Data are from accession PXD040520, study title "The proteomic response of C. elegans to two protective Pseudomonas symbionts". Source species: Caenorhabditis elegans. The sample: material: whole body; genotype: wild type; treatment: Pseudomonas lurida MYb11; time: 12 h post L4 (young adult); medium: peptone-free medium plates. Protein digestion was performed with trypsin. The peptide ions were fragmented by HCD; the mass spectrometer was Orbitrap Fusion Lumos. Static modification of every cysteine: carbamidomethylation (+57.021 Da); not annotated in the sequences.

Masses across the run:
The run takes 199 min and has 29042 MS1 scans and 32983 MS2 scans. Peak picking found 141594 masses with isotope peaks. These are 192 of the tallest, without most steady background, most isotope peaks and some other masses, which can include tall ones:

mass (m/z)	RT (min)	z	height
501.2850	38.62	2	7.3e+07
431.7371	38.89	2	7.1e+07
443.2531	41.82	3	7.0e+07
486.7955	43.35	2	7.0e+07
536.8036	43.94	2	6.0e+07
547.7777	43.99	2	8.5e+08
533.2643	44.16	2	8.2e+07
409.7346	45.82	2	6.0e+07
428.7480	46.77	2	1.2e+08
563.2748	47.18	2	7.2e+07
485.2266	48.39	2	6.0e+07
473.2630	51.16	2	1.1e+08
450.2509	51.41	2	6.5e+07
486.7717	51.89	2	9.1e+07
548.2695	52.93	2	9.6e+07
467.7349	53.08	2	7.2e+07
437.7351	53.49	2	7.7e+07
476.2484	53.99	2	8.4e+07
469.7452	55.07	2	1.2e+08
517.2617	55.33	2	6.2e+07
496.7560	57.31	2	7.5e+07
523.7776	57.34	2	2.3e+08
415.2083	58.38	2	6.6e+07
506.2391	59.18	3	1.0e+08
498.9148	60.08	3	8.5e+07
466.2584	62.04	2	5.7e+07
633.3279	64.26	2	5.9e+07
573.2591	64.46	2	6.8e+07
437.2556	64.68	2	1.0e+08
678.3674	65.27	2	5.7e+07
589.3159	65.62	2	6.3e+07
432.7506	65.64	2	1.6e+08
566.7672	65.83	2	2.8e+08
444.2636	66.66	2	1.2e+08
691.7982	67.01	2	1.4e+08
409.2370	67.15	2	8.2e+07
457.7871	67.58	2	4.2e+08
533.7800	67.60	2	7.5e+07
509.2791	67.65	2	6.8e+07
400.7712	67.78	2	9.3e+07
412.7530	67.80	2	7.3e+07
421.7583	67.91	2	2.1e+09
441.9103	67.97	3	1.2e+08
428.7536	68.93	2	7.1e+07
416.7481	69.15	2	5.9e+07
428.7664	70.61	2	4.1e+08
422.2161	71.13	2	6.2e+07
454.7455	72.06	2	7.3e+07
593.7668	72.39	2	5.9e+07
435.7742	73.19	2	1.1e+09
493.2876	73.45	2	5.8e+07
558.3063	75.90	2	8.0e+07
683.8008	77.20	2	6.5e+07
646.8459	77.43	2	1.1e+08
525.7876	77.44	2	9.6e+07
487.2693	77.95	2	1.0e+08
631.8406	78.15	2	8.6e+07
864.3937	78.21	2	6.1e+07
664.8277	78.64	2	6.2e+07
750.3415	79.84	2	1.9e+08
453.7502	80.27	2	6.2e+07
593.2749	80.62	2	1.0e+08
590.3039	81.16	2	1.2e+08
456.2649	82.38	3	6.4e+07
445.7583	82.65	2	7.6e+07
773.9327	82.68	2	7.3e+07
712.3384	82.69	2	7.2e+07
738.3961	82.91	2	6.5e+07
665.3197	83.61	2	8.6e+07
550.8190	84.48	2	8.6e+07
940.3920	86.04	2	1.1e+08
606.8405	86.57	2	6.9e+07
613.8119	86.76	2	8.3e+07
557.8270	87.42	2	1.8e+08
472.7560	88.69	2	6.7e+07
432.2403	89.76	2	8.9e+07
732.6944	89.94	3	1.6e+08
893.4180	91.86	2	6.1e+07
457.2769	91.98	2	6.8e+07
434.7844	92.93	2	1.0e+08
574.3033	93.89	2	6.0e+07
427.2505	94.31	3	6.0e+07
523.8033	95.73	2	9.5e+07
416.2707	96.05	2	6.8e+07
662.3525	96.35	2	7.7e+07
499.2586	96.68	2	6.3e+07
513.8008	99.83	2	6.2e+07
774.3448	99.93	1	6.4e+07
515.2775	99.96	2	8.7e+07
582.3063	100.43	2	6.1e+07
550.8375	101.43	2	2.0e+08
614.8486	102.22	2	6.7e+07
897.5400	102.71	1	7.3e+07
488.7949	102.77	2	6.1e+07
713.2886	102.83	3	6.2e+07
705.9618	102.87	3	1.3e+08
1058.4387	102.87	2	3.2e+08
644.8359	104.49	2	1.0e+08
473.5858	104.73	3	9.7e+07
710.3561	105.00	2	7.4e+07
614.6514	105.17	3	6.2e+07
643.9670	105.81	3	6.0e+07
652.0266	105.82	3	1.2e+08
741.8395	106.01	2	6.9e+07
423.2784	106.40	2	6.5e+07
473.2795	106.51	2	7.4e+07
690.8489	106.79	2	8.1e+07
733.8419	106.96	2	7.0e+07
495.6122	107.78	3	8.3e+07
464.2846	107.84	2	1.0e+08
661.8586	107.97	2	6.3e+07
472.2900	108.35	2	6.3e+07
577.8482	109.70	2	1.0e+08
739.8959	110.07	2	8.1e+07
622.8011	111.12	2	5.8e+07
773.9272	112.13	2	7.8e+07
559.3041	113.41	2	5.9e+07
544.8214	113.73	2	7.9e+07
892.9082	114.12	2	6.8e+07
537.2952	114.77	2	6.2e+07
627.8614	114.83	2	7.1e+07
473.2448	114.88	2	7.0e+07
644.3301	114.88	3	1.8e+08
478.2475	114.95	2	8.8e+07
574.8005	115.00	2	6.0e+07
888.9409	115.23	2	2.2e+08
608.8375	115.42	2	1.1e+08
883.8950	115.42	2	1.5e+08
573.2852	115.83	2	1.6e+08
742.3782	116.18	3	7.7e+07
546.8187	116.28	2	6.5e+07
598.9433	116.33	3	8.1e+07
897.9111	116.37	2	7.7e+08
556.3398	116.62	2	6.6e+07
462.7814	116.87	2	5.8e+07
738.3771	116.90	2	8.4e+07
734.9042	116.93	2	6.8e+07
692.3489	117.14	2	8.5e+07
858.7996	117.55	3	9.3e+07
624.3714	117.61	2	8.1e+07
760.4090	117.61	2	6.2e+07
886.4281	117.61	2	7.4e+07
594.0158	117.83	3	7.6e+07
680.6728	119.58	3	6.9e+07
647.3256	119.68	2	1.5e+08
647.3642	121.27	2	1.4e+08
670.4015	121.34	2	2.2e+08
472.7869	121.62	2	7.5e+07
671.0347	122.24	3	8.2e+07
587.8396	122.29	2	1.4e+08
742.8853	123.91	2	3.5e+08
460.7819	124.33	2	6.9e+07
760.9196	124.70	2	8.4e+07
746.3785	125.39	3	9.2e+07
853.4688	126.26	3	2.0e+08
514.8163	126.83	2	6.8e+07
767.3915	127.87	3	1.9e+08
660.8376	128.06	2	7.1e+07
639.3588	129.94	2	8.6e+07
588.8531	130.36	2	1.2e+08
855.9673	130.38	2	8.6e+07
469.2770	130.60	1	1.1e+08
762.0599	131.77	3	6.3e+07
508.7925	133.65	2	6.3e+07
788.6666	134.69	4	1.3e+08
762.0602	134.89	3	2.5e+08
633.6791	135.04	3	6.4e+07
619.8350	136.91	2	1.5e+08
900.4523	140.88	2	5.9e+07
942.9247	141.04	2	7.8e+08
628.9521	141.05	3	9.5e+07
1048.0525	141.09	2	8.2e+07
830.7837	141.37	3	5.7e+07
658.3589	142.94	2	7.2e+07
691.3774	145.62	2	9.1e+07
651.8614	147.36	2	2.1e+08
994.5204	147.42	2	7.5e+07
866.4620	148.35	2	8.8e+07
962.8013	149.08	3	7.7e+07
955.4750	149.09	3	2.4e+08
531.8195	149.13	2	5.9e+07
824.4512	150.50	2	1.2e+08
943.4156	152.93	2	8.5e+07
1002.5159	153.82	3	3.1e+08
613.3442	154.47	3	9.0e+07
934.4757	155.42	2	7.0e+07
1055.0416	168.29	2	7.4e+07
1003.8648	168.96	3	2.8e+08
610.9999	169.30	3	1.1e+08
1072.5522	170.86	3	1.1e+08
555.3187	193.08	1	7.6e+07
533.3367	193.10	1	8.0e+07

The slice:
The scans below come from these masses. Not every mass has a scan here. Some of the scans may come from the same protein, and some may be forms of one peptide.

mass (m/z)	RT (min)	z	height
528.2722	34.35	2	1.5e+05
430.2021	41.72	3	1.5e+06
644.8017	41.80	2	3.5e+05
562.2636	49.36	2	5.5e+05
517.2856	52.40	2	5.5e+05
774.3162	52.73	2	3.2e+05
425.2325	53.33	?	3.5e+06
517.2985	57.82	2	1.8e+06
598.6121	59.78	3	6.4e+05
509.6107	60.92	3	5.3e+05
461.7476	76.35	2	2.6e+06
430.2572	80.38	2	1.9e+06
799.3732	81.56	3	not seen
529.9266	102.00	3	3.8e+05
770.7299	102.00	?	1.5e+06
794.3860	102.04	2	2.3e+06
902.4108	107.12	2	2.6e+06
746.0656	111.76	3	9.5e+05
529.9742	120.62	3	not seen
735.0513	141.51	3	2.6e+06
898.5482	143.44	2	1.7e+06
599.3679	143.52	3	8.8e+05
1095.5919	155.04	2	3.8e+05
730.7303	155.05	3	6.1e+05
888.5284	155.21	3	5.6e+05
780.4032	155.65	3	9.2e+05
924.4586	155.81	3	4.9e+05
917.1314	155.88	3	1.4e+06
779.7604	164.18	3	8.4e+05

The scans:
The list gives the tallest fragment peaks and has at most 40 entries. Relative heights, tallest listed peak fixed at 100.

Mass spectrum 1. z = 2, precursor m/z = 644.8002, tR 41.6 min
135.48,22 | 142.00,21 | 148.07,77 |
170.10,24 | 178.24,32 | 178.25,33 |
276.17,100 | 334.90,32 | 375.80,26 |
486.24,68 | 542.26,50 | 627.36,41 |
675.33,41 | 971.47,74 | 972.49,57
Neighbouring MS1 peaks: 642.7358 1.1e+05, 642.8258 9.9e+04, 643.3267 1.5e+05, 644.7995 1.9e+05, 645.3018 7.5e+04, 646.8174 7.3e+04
Annotation:
y2 276.17
y5 675.33
y8 971.47
y8 2+ 486.24
Best candidate: TSEPQAHFDTR 0.90
Protein: 26S proteasome non-ATPase regulatory subunit 3 (rpn-3, Q04908)

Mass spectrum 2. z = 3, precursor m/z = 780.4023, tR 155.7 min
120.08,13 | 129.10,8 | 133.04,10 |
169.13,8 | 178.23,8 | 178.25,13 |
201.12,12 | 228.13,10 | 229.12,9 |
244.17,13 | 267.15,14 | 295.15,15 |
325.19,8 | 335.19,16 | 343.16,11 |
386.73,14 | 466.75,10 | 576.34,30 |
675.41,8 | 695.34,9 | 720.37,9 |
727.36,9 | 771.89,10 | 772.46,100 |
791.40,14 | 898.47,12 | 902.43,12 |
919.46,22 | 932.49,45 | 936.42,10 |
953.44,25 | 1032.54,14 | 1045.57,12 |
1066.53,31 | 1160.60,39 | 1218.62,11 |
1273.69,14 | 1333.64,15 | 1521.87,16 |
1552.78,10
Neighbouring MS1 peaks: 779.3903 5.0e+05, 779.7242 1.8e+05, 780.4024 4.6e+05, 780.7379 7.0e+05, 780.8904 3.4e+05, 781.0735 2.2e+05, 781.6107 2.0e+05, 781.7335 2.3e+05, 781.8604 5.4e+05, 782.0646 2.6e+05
Annotation:
y3 335.19
y6 576.34
y7 675.41
y8 772.46
y8 2+ 386.73
y9 932.49
y9 2+ 466.75
y10 1045.57
y11 1160.60
y12 1273.69
b2 295.15
b6 695.34
b9 953.44
b10 1066.53
y1-H2O 129.10
b9-NH3 936.42
a2 267.15
LS internal 201.12
NI internal 228.13
ID internal 229.12
PVGA internal 325.19
imm F 120.08
imm C(cam) 133.04
Best candidate: FFASELSGNIIDICPVGALTSK 0.99
Protein: NADH-ubiquinone oxidoreductase 75 kDa subunit, mitochondrial (nuo-5, Q9N4Y8)

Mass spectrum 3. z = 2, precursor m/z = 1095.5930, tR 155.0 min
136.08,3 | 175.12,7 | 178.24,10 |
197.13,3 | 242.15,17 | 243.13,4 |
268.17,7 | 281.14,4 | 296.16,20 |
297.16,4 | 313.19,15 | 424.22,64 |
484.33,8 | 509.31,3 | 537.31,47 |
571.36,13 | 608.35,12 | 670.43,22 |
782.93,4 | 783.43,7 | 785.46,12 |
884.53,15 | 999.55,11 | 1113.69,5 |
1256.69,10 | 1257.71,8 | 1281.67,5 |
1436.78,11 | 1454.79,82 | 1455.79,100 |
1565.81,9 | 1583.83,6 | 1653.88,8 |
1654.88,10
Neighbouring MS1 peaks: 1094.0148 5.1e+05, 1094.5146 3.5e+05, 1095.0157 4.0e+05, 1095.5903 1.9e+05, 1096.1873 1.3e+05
Annotation:
y1 175.12
y4 484.33
y5 571.36
y6 670.43
y7 785.46
y8 884.53
y9 999.55
y12 1256.69
y14 1454.79
y16 1653.88
b3 296.16
b4 424.22
b5 537.31
b6 608.35
y14-H2O 1436.78
y15-H2O 2+ 782.93
a3 268.17
a5 509.31
PV internal 197.13
LQ internal 242.15
AQP internal 297.16
ALQ internal 313.19
y15-H2O 2+ iso1 783.43
y14 iso1 1455.79
y16 iso1 1654.88
Best candidate: [-17.0265]-QALQLAQPTGSIDVDVSPVLR 0.99
Protein: NADH-ubiquinone oxidoreductase 75 kDa subunit, mitochondrial (nuo-5, Q9N4Y8)

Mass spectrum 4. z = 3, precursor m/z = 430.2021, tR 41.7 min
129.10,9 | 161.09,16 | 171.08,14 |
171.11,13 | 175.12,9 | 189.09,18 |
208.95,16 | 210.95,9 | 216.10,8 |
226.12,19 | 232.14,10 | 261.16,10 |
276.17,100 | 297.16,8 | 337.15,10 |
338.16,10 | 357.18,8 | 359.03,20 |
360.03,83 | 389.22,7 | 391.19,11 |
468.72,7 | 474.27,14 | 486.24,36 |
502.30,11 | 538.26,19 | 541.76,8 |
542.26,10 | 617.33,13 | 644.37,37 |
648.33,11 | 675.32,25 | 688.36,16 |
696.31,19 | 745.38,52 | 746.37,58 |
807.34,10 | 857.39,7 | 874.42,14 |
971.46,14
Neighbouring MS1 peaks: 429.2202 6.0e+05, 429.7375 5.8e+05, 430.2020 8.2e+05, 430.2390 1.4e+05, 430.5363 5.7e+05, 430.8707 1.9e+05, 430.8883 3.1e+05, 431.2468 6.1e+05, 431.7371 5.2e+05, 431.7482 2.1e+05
Same neutral mass as scan 1, at another charge and at about the same time. The peaks in common include scan 1's y2, y5, y8 and y8 2+.
Annotation:
y1 175.12
y2 276.17
y3 391.19
y4 538.26
y5 675.32
y5 2+ 338.16
y6 746.37
y7 874.42
y8 971.46
y8 2+ 486.24
b2 189.09
y7-NH3 857.39
y9-H2O 2+ 541.76
b2-H2O 171.08
a2 161.09
PQ internal 226.12
PQA internal 297.16
PQAHFD internal 696.31
Best candidate: TSEPQAHFDTR 0.99
Protein: 26S proteasome non-ATPase regulatory subunit 3 (rpn-3, Q04908)

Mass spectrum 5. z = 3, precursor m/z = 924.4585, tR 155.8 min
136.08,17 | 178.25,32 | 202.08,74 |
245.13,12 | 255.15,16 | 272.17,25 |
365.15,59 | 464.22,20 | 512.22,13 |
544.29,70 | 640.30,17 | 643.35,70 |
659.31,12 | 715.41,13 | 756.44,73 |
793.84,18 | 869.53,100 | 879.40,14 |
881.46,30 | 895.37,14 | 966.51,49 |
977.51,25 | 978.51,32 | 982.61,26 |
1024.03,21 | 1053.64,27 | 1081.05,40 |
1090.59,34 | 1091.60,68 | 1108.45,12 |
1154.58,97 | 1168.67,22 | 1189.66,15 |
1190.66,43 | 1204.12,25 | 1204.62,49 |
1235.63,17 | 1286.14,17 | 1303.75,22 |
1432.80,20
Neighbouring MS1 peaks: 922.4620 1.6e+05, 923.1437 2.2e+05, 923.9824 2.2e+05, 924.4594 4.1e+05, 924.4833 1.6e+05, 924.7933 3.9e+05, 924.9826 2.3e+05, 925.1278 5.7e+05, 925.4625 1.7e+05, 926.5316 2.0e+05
Annotation:
y2 272.17
y5 544.29
y6 643.35
y7 756.44
y8 869.53
y9 982.61
y10 1053.64
y11 1190.66
y17 2+ 881.46
y19 2+ 966.51
y20 2+ 1024.03
y21 2+ 1081.05
y22 2+ 1154.58
y23 2+ 1204.12
b2 202.08
b3 365.15
b4 464.22
y2-NH3 255.15
imm Y 136.08
y23 2+ iso1 1204.62
Best candidate: SNYVFNDGIASVENADAILLVGTNPR and a sodium ion in place of a proton (+21.982 Da), position not fixed by the fragments 0.90
Protein: NADH-ubiquinone oxidoreductase 75 kDa subunit, mitochondrial (nuo-5, Q9N4Y8)

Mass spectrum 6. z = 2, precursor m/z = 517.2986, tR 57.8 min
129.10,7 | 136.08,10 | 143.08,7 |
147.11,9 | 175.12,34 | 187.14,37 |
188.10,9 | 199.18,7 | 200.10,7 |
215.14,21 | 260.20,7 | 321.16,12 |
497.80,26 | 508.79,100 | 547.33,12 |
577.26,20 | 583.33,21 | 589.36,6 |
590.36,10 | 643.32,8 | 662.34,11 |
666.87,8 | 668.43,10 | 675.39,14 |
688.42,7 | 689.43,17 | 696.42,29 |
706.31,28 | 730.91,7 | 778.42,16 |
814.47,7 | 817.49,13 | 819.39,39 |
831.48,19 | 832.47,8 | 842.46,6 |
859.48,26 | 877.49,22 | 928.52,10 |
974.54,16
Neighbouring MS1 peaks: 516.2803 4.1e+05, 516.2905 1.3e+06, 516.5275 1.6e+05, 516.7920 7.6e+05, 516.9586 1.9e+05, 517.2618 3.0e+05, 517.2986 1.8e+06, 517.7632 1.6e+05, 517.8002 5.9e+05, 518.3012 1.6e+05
Annotation:
y1 175.12
y6 778.42
y7 877.49
b5 583.33
b6 696.42
b7 859.48
y2-NH3 321.16
b7-NH3 842.46
a6 668.43
a7 831.48
parent-NH3 2+ 508.79
imm Y 136.08
Best candidate: RVNVNLYR 0.99
Protein: Galectin (lec-5, G5EFI4)

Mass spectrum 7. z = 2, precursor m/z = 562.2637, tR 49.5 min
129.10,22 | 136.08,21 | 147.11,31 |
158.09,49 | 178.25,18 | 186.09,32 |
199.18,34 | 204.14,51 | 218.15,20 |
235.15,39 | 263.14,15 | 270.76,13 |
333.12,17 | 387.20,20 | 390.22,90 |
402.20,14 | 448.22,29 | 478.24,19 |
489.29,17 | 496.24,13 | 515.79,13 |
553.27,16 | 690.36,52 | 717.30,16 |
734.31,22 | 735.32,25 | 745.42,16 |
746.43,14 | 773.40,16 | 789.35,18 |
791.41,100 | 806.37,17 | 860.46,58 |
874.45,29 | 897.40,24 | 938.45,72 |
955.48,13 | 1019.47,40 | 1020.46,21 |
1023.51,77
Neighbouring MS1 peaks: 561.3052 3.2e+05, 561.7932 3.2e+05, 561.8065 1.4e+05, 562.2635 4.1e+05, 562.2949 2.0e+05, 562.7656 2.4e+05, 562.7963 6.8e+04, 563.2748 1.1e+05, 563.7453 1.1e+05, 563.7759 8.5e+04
Annotation:
y1 147.11
y2 204.14
y3 390.22
y4 489.29
y6 690.36
y7 791.41
y8 938.45
b2 186.09
b3 333.12
b7 734.31
y1-H2O 129.10
y7-H2O 773.40
y7-H2O 2+ 387.20
y8-CH4SO 874.45
y9-H2O 2+ 496.24
b7-NH3 717.30
a2 158.09
parent-H2O 2+ 553.27
TSNV internal 402.20
Best candidate: NAM[+15.9949]TSNVWGK 0.99
Protein: Galectin (lec-5, G5EFI4)

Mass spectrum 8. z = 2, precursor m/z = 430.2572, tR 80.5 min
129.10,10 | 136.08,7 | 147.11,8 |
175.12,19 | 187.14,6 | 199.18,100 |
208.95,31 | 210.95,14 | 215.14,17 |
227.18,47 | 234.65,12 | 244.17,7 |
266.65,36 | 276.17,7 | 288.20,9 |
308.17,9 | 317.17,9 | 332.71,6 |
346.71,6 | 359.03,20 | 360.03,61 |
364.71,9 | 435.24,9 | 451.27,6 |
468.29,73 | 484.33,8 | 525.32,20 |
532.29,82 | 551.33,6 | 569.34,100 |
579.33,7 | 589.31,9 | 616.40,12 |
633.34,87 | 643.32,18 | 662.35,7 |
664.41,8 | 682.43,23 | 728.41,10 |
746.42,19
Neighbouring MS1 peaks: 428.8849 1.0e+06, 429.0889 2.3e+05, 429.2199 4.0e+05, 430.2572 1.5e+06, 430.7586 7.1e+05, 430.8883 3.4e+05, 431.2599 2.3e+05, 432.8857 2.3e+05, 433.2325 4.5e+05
Annotation:
y1 175.12
y2 288.20
y3 435.24
y4 532.29
y4 2+ 266.65
y5 633.34
y5 2+ 317.17
y6 746.42
b2 227.18
y4-CH4SO 468.29
y4-CH4SO 2+ 234.65
y5-CH4SO 569.34
y5-H2O 2+ 308.17
y6-CH4SO 682.43
y6-H2O 728.41
y6-H2O 2+ 364.71
a2 199.18
LT-CO internal 187.14
LT internal 215.14
Best candidate: LLTPM[+15.9949]IR 0.99
Protein: NADH-ubiquinone oxidoreductase 75 kDa subunit, mitochondrial (nuo-5, Q9N4Y8)

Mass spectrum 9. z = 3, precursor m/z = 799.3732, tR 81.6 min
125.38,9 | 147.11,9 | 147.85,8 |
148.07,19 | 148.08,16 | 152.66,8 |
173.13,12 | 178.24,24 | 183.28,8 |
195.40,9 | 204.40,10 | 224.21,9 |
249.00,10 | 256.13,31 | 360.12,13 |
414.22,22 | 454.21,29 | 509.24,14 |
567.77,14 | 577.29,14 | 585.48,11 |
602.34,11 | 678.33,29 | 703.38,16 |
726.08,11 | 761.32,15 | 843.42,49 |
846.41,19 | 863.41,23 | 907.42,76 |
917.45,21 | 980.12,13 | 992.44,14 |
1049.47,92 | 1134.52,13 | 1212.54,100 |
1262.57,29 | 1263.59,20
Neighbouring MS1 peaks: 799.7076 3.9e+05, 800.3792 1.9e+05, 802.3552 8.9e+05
Annotation:
y1 147.11
y8 907.42
y8 2+ 454.21
y10 2+ 567.77
y11 1263.59
b3 414.22
b5 678.33
b7 846.41
b8 917.45
b11 1262.57
y8-CH4SO 843.42
y9-H2O 2+ 509.24
PM[+15.9949]D internal 360.12
Best candidate: YLHYTPAADTEVQPM[+15.9949]DTSNVK 0.90
Protein: 26S proteasome non-ATPase regulatory subunit 3 (rpn-3, Q04908)

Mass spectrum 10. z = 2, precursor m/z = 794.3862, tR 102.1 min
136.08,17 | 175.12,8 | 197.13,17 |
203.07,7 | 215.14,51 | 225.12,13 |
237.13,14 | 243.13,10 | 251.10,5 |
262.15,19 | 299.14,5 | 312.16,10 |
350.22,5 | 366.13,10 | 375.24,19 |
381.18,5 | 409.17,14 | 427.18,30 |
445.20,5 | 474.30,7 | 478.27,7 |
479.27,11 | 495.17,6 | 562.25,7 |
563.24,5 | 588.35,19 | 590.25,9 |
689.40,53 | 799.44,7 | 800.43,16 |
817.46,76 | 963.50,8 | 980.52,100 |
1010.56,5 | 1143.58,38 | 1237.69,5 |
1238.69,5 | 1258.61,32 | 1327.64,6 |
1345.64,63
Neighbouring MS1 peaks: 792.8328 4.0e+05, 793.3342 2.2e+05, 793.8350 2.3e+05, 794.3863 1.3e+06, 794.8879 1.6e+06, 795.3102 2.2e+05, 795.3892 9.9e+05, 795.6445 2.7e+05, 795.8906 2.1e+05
Annotation:
y1 175.12
y2 262.15
y3 375.24
y4 474.30
y5 588.35
y6 689.40
y7 817.46
y8 980.52
y9 1143.58
y10 1258.61
y11 1345.64
b2 243.13
b4 445.20
y7-H2O 799.44
y7-NH3 800.43
y8-NH3 963.50
y11-H2O 1327.64
b2-H2O 225.12
b3-H2O 312.16
b4-H2O 427.18
b5-H2O 590.25
a2 215.14
SD internal 203.07
SDY internal 366.13
imm Y 136.08
Best candidate: ELSDYYQTNVISR 0.99
Protein: NADH-ubiquinone oxidoreductase 75 kDa subunit, mitochondrial (nuo-5, Q9N4Y8)

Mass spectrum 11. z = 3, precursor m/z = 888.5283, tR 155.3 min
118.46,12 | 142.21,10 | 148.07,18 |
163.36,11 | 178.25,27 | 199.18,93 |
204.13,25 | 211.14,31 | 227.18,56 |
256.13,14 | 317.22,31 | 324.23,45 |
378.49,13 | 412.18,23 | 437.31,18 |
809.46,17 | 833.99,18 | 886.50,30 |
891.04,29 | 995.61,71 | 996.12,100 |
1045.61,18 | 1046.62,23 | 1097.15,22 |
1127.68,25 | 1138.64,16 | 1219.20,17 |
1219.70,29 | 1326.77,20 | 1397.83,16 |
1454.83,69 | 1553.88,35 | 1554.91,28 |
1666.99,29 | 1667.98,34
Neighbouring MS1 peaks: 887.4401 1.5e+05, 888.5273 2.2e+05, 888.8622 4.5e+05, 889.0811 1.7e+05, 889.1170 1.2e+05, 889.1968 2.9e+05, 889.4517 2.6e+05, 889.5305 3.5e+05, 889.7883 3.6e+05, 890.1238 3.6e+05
Annotation:
y2 204.13
y3 317.22
y10 886.50
y12 1127.68
y14 1326.77
y15 1397.83
y16 1454.83
y18 1666.99
y18 2+ 833.99
y21 2+ 995.61
y26 2+ 1219.20
b2 227.18
a2 199.18
PL internal 211.14
PLI internal 324.23
PLII internal 437.31
y21 2+ iso1 996.12
y26 2+ iso1 1219.70
y18 iso1 1667.98
Best candidate: ILSSATTPLIIVGAQALKGEAGAALLGK 0.90
Protein: NADH-ubiquinone oxidoreductase 75 kDa subunit, mitochondrial (nuo-5, Q9N4Y8)

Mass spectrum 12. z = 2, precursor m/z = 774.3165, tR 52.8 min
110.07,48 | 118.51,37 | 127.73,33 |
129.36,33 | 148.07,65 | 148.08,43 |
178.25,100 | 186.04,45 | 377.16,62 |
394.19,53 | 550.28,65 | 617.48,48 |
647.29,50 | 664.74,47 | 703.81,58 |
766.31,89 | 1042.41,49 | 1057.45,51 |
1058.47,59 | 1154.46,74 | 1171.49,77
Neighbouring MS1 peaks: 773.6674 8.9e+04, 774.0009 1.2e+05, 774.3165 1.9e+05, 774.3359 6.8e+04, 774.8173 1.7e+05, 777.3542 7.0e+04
Annotation:
y4 550.28
y8 1057.45
y9 1171.49
b3 377.16
y5-H2O 647.29
y9-NH3 1154.46
imm H 110.07
Best candidate: [-17.0265]-QQHNNYDDNFNR 0.90
Protein: Protein pat-12 (pat-12, Q95QA6)

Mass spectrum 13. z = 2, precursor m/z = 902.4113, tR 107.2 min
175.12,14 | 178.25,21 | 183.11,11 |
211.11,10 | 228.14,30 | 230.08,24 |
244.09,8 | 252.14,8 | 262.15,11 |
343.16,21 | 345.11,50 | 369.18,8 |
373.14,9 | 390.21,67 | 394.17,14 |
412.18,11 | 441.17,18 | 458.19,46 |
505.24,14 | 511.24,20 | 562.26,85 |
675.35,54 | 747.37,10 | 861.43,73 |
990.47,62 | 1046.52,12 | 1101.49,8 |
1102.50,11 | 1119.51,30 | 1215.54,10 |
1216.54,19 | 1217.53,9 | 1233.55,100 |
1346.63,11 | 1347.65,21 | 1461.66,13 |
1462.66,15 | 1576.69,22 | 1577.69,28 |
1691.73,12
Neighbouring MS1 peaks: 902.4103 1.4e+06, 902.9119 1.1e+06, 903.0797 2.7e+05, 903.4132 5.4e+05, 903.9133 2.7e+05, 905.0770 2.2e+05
Annotation:
y1 175.12
y2 262.15
y3 390.21
y4 505.24
y5 562.26
y6 675.35
y7 861.43
y8 990.47
y9 1119.51
y10 1233.55
y11 1346.63
y12 1461.66
y13 1576.69
b2 228.14
b3 343.16
b4 458.19
y9-H2O 1101.49
y9-NH3 1102.50
y10-H2O 1215.54
y10-NH3 1216.54
b2-NH3 211.11
b4-NH3 441.17
ND internal 230.08
NE internal 244.09
NDD internal 345.11
NEE internal 373.14
y12 iso1 1462.66
y13 iso1 1577.69
Best candidate: INDDINEEWIGDQSR 0.99
Protein: NADH-ubiquinone oxidoreductase 75 kDa subunit, mitochondrial (nuo-5, Q9N4Y8)

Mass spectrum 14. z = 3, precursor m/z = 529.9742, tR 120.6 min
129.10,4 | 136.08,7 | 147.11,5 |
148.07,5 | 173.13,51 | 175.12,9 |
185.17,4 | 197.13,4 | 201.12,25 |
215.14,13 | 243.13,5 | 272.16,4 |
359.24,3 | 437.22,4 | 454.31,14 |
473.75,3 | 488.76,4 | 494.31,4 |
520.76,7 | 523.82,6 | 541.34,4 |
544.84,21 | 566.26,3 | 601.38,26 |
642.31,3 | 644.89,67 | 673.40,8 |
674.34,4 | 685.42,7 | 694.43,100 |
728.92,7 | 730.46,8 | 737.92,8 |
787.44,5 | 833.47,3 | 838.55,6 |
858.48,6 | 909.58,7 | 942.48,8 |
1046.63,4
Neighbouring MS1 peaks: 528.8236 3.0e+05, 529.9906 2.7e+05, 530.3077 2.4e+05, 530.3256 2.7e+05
Annotation:
y1 147.11
y4 454.31
y5 541.34
y8 838.55
y9 909.58
y10 1046.63
y10 2+ 523.82
y13 2+ 673.40
y14 2+ 737.92
b2 243.13
y1-H2O 129.10
y14-H2O 2+ 728.92
a2 215.14
Best candidate: LEDALHAALLSPPLK 0.99
Protein: Actin-related protein 2/3 complex subunit 5 (arx-7, O61861)

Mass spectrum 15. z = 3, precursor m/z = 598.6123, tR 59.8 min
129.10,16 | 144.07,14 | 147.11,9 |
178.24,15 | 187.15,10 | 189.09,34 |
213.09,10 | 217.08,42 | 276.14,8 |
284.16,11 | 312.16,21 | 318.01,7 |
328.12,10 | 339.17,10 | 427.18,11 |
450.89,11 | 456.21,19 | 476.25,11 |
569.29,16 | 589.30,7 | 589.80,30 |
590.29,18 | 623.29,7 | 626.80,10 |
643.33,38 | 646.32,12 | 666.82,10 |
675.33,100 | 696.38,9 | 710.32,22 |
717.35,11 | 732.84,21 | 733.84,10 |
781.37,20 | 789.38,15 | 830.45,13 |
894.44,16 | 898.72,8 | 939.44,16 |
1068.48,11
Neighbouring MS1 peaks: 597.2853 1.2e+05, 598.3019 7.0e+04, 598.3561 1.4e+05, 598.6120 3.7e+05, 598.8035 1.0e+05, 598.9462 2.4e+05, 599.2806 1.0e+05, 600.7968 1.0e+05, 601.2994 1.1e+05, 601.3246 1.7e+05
Annotation:
y1 147.11
y4 476.25
y5 623.29
y6 710.32
y8 894.44
y10 2+ 569.29
y11 2+ 626.80
y12 2+ 675.33
y13 2+ 732.84
y14 2+ 789.38
b2 217.08
y1-H2O 129.10
y6-CH4SO 646.32
y12-CH4SO 2+ 643.33
b3-H2O 312.16
b4-H2O 427.18
a2 189.09
DP internal 213.09
DPD internal 328.12
PDDK internal 456.21
Best candidate: DTLDPDDKLASM[+15.9949]QSNK 0.99
Protein: Transthyretin-like protein 15 (ttr-15, Q22288)

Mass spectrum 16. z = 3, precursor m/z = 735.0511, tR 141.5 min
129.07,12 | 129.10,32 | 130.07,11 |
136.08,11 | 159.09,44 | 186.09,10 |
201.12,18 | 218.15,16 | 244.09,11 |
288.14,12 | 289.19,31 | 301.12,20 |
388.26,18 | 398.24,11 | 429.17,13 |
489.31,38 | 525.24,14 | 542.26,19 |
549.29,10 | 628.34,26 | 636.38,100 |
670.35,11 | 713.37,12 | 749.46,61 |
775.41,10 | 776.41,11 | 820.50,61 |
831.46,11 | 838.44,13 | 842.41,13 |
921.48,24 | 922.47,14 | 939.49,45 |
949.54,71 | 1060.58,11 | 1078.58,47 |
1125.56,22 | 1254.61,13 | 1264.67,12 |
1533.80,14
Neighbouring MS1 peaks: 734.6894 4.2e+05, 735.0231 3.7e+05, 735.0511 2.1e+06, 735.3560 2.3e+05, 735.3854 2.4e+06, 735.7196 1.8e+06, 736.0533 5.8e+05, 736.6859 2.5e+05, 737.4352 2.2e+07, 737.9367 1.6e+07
Annotation:
y2 218.15
y3 289.19
y4 388.26
y5 489.31
y6 636.38
y7 749.46
y8 820.50
y9 949.54
y10 1078.58
y11 1264.67
y14 1533.80
y15 2+ 831.46
b2 129.07
b3 244.09
b4 301.12
b5 429.17
b6 542.26
b7 670.35
b9 838.44
b10 939.49
b11 1125.56
b12 1254.61
y1-H2O 129.10
y2-NH3 201.12
y10-H2O 1060.58
b6-NH3 525.24
b10-H2O 921.48
b10-NH3 922.47
GQ internal 186.09
TW internal 288.14
KPAT internal 398.24
imm W 159.09
Best candidate: GADGQLKPATWEEALFTVAAK 0.99
Protein: NADH-ubiquinone oxidoreductase 75 kDa subunit, mitochondrial (nuo-5, Q9N4Y8)

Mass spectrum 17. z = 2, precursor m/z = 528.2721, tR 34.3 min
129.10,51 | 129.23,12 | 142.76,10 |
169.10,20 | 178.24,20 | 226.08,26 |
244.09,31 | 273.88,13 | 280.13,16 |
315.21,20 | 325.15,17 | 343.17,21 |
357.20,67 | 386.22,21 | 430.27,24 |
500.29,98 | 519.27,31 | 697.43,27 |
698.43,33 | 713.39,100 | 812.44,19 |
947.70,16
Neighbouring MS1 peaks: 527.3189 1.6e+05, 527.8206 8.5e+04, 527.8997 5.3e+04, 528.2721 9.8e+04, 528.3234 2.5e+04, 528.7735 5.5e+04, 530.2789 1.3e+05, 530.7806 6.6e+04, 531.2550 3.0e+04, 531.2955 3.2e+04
Annotation:
y3 315.21
y7 713.39
y7 2+ 357.20
b2 244.09
b3 343.17
y1-H2O 129.10
b2-H2O 226.08
b3-H2O 325.15
parent-H2O 2+ 519.27
PA internal 169.10
Best candidate: QDVPATEPAK 0.90
Protein: 26S proteasome non-ATPase regulatory subunit 3 (rpn-3, Q04908)

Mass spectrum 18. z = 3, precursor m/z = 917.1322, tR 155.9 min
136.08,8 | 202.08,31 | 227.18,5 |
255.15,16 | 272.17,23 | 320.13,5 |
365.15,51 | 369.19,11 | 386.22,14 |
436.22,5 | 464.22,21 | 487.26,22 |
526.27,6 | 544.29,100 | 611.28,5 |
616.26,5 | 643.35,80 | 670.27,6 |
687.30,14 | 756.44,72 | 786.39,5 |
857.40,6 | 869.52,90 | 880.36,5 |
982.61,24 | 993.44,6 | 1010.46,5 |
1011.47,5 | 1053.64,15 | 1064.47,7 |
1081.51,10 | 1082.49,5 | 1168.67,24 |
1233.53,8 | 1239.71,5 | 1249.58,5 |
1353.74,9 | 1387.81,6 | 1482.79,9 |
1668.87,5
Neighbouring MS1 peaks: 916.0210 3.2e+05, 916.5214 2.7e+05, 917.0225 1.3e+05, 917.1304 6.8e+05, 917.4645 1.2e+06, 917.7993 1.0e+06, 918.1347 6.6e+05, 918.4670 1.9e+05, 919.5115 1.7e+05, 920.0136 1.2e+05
Relative to scan 5, the neutral mass is about 21.98 Da lighter. Recurring here: that scan's b4, y2, y5, y6, y7, y8, y9 and y10. Shifted by that mass: scan 5's y11 to 1168.67.
Annotation:
y2 272.17
y3 386.22
y4 487.26
y5 544.29
y6 643.35
y7 756.44
y8 869.52
y9 982.61
y10 1053.64
y11 1168.67
y12 1239.71
y13 1353.74
y14 1482.79
b2 202.08
b3 365.15
b4 464.22
b5 611.28
b9 1010.46
b10 1081.51
y2-NH3 255.15
y3-NH3 369.19
y5-H2O 526.27
b8-NH3 880.36
b9-NH3 993.44
b10-NH3 1064.47
b12-H2O 1249.58
IL internal 227.18
imm Y 136.08
b9 iso1 1011.47
Best candidate: SNYVFNDGIASVENADAILLVGTNPR 0.99
Protein: NADH-ubiquinone oxidoreductase 75 kDa subunit, mitochondrial (nuo-5, Q9N4Y8)

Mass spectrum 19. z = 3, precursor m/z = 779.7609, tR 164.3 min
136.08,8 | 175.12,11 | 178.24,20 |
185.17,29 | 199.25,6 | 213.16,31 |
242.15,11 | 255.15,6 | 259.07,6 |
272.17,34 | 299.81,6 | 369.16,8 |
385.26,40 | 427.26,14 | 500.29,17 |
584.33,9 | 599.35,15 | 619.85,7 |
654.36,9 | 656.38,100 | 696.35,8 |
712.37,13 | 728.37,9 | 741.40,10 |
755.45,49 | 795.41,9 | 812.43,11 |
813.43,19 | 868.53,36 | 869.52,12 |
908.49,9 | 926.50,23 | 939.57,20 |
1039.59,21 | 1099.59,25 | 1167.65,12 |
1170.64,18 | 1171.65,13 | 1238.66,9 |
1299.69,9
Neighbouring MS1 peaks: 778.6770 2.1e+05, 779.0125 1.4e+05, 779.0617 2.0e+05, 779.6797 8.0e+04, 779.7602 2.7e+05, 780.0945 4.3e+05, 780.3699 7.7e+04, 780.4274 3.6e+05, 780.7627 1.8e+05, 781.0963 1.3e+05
Annotation:
y1 175.12
y2 272.17
y3 385.26
y4 500.29
y5 599.35
y6 656.38
y7 755.45
y8 868.53
y9 939.57
y10 1099.59
y11 1170.64
b2 213.16
b4 427.26
b7 712.37
b8 813.43
b9 926.50
b10 1039.59
b11 1167.65
y2-NH3 255.15
b8-H2O 795.41
b9-H2O 908.49
a2 185.17
LQ internal 242.15
Best candidate: VLVDPGMTILQACALVGVDIPR 0.99
Protein: NADH-ubiquinone oxidoreductase 75 kDa subunit, mitochondrial (nuo-5, Q9N4Y8)

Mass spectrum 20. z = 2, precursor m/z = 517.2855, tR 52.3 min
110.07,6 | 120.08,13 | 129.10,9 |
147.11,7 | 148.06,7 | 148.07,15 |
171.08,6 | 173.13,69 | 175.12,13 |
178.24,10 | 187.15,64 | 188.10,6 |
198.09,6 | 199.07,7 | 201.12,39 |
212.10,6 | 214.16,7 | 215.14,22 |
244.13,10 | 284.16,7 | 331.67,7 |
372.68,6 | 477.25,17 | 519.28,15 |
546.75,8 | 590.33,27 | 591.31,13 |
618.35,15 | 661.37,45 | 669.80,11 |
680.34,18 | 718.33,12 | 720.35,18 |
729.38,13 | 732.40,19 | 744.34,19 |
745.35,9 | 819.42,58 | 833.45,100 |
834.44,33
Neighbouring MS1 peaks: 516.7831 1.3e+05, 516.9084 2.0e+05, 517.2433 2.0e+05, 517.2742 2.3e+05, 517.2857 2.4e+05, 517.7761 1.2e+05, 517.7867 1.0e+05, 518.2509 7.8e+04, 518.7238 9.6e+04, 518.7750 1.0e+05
Annotation:
y1 175.12
y4 477.25
y5 590.33
y6 661.37
y7 732.40
y8 833.45
b2 201.12
b3-H2O 284.16
a2 173.13
LT-CO internal 187.15
LT internal 215.14
TAA internal 244.13
Best candidate: TVTAALTNSR 0.99
Protein: Uncharacterized protein (CELE_K03B8.6, Q21182)

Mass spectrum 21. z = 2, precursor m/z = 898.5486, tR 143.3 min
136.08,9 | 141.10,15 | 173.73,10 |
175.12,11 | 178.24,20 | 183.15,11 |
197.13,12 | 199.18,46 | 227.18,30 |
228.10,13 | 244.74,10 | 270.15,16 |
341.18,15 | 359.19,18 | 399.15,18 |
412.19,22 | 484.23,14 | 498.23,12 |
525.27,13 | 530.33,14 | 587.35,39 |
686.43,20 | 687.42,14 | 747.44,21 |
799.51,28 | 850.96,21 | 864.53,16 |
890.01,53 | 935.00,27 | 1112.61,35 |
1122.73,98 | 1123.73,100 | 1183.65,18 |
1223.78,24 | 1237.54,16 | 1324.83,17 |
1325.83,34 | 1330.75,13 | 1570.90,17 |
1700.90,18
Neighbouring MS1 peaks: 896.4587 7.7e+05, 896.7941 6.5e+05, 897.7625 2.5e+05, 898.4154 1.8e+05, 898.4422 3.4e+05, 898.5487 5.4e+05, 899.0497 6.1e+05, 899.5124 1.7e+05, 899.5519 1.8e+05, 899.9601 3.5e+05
Relative to scan 11, this peptide measures about 867.48 Da lighter. The peaks in common include that scan's b2. Moved by the same mass: scan 11's y16 to 587.35 (y6 here), y18 to 799.51 (y8 here).
Annotation:
y5 530.33
y6 587.35
y7 686.43
y8 799.51
y11 1122.73
y12 1223.78
y13 1324.83
b2 227.18
a2 199.18
LSSA internal 359.19
y11 iso1 1123.73
Best candidate: ILSSATTPLIIVGAQALK 0.90
Protein: NADH-ubiquinone oxidoreductase 75 kDa subunit, mitochondrial (nuo-5, Q9N4Y8)

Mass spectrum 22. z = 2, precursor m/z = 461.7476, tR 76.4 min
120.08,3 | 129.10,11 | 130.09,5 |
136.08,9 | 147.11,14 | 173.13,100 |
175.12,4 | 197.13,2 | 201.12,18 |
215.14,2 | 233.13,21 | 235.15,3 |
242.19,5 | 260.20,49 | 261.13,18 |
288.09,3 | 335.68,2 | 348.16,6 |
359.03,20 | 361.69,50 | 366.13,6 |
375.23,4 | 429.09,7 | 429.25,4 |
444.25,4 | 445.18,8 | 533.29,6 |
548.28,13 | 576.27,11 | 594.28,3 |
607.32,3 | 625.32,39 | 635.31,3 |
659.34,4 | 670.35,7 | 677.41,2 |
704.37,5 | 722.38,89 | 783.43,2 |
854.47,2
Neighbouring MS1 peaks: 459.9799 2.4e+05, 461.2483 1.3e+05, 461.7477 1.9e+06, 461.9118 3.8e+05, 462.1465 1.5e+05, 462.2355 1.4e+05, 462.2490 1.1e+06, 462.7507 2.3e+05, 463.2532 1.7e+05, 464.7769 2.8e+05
Annotation:
y1 147.11
y2 260.20
y3 375.23
y5 625.32
y6 722.38
y6 2+ 361.69
b2 201.12
b5 548.28
y1-H2O 129.10
y1-NH3 130.09
y2-H2O 242.19
y4-H2O 444.25
y5-H2O 607.32
y6-H2O 704.37
a2 173.13
PY-CO internal 233.13
PY internal 261.13
PYS internal 348.16
YSD internal 366.13
PYSDL internal 576.27
imm Y 136.08
Best candidate: SLPYSDLK 0.99
Protein: NADH-ubiquinone oxidoreductase 75 kDa subunit, mitochondrial (nuo-5, Q9N4Y8)

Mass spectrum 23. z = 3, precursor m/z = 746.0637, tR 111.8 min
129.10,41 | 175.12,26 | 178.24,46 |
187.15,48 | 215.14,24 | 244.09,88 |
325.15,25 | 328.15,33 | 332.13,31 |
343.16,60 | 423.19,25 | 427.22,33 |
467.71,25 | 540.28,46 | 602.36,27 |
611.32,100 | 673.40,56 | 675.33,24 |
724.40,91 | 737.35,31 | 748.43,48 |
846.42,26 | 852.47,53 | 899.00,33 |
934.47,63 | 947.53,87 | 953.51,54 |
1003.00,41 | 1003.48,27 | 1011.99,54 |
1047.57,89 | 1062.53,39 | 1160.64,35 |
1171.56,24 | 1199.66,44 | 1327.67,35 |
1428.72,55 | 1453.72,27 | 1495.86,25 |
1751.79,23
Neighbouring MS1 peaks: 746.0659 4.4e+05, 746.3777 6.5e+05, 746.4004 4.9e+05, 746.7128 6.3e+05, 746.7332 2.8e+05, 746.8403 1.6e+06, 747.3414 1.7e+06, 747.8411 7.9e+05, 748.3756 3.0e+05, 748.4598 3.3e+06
Compared with scan 17, this peptide measures about 1180.64 Da heavier. Shared peaks include scan 17's b2 and b3. Shifted by that mass, divided by the ion's charge: scan 17's y3 to 1495.86 (y14 here), y7 2+ to 947.53 (y18 2+ here).
Annotation:
y5 602.36
y6 673.40
y11 1199.66
y14 1495.86
y14 2+ 748.43
y17 2+ 899.00
y18 2+ 947.53
b2 244.09
b3 343.16
y1-H2O 129.10
b3-H2O 325.15
b4-NH3 423.19
Best candidate: QDVPATEPAKDLNAIAVENIK 0.90
Protein: 26S proteasome non-ATPase regulatory subunit 3 (rpn-3, Q04908)

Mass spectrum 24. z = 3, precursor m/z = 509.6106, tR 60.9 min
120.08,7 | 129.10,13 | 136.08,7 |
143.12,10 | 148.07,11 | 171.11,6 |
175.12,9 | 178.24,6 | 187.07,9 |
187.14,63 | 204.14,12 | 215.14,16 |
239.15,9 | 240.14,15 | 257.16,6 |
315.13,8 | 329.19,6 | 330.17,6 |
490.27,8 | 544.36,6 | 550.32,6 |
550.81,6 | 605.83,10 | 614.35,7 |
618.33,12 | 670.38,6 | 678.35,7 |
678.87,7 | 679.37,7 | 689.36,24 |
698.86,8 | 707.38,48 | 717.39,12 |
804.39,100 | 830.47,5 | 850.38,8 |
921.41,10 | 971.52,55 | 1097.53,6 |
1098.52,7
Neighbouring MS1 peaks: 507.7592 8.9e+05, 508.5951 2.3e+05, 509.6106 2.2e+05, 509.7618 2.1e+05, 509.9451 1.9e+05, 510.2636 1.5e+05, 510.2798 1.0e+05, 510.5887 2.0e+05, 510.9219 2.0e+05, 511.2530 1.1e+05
Annotation:
y2 204.14
y5 544.36
y9 971.52
y10 2+ 550.32
y11 2+ 614.35
y12 2+ 678.87
y13 2+ 707.38
b2 171.11
y1-H2O 129.10
y11-NH3 2+ 605.83
y13-NH3 2+ 698.86
a2 143.12
GEQ internal 315.13
SEL internal 330.17
y10 2+ iso1 550.81
y12 2+ iso1 679.37
Best candidate: IGEQKPNSELNLGK 0.99
Protein: Protein pat-12 (pat-12, Q95QA6)

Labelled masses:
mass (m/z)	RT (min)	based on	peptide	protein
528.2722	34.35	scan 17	QDVPATEPAK	rpn-3
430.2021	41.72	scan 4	TSEPQAHFDTR	rpn-3
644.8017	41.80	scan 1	TSEPQAHFDTR	rpn-3
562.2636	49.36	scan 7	NAM[+15.9949]TSNVWGK	lec-5
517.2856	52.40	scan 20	TVTAALTNSR	Uncharacterized protein (Q21182)
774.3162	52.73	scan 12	[-17.0265]-QQHNNYDDNFNR	pat-12
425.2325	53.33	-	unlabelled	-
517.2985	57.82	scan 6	RVNVNLYR	lec-5
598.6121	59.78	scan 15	DTLDPDDKLASM[+15.9949]QSNK	ttr-15
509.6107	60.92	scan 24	IGEQKPNSELNLGK	pat-12
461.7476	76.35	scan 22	SLPYSDLK	nuo-5
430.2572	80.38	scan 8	LLTPM[+15.9949]IR	nuo-5
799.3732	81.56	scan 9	YLHYTPAADTEVQPM[+15.9949]DTSNVK	rpn-3
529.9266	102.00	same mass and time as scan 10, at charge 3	ELSDYYQTNVISR	nuo-5
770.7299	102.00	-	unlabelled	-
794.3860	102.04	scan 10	ELSDYYQTNVISR	nuo-5
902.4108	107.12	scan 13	INDDINEEWIGDQSR	nuo-5
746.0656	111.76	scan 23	QDVPATEPAKDLNAIAVENIK	rpn-3
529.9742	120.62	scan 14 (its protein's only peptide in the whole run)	LEDALHAALLSPPLK	arx-7 (rests on one peptide)
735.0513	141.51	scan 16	GADGQLKPATWEEALFTVAAK	nuo-5
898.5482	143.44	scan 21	ILSSATTPLIIVGAQALK	nuo-5
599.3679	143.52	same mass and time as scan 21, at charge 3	ILSSATTPLIIVGAQALK	nuo-5
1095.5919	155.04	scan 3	[-17.0265]-QALQLAQPTGSIDVDVSPVLR	nuo-5
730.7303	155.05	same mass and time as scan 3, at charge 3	[-17.0265]-QALQLAQPTGSIDVDVSPVLR	nuo-5
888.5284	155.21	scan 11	ILSSATTPLIIVGAQALKGEAGAALLGK	nuo-5
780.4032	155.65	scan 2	FFASELSGNIIDICPVGALTSK	nuo-5
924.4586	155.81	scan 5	SNYVFNDGIASVENADAILLVGTNPR + a sodium ion in place of a proton (+21.982 Da) (site open)	nuo-5
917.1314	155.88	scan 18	SNYVFNDGIASVENADAILLVGTNPR	nuo-5
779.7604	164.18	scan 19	VLVDPGMTILQACALVGVDIPR	nuo-5

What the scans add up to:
- Scans 1, 4, 9, 17 and 23: 4 peptides of 26S proteasome non-ATPase regulatory subunit 3 (rpn-3, Q04908). These scans cover residues 20-40, 94-114 and 441-451 of its 504 residues.
- Scans 2, 3, 5, 8, 10, 11, 13, 16, 18, 19, 21 and 22: 11 peptides of NADH-ubiquinone oxidoreductase 75 kDa subunit, mitochondrial (nuo-5, Q9N4Y8). These scans cover residues 41-62, 216-237, 280-294, 305-332, 387-412, 469-496, 633-640 and 667-700 of its 729 residues.
- Scans 6 and 7: 2 peptides of Galectin (lec-5, G5EFI4). These scans cover residues 208-215 and 236-245 of its 314 residues.
- Scans 12 and 24: 2 peptides of Protein pat-12 (pat-12, Q95QA6). These scans cover residues 54-67 and 440-451 of its 663 residues.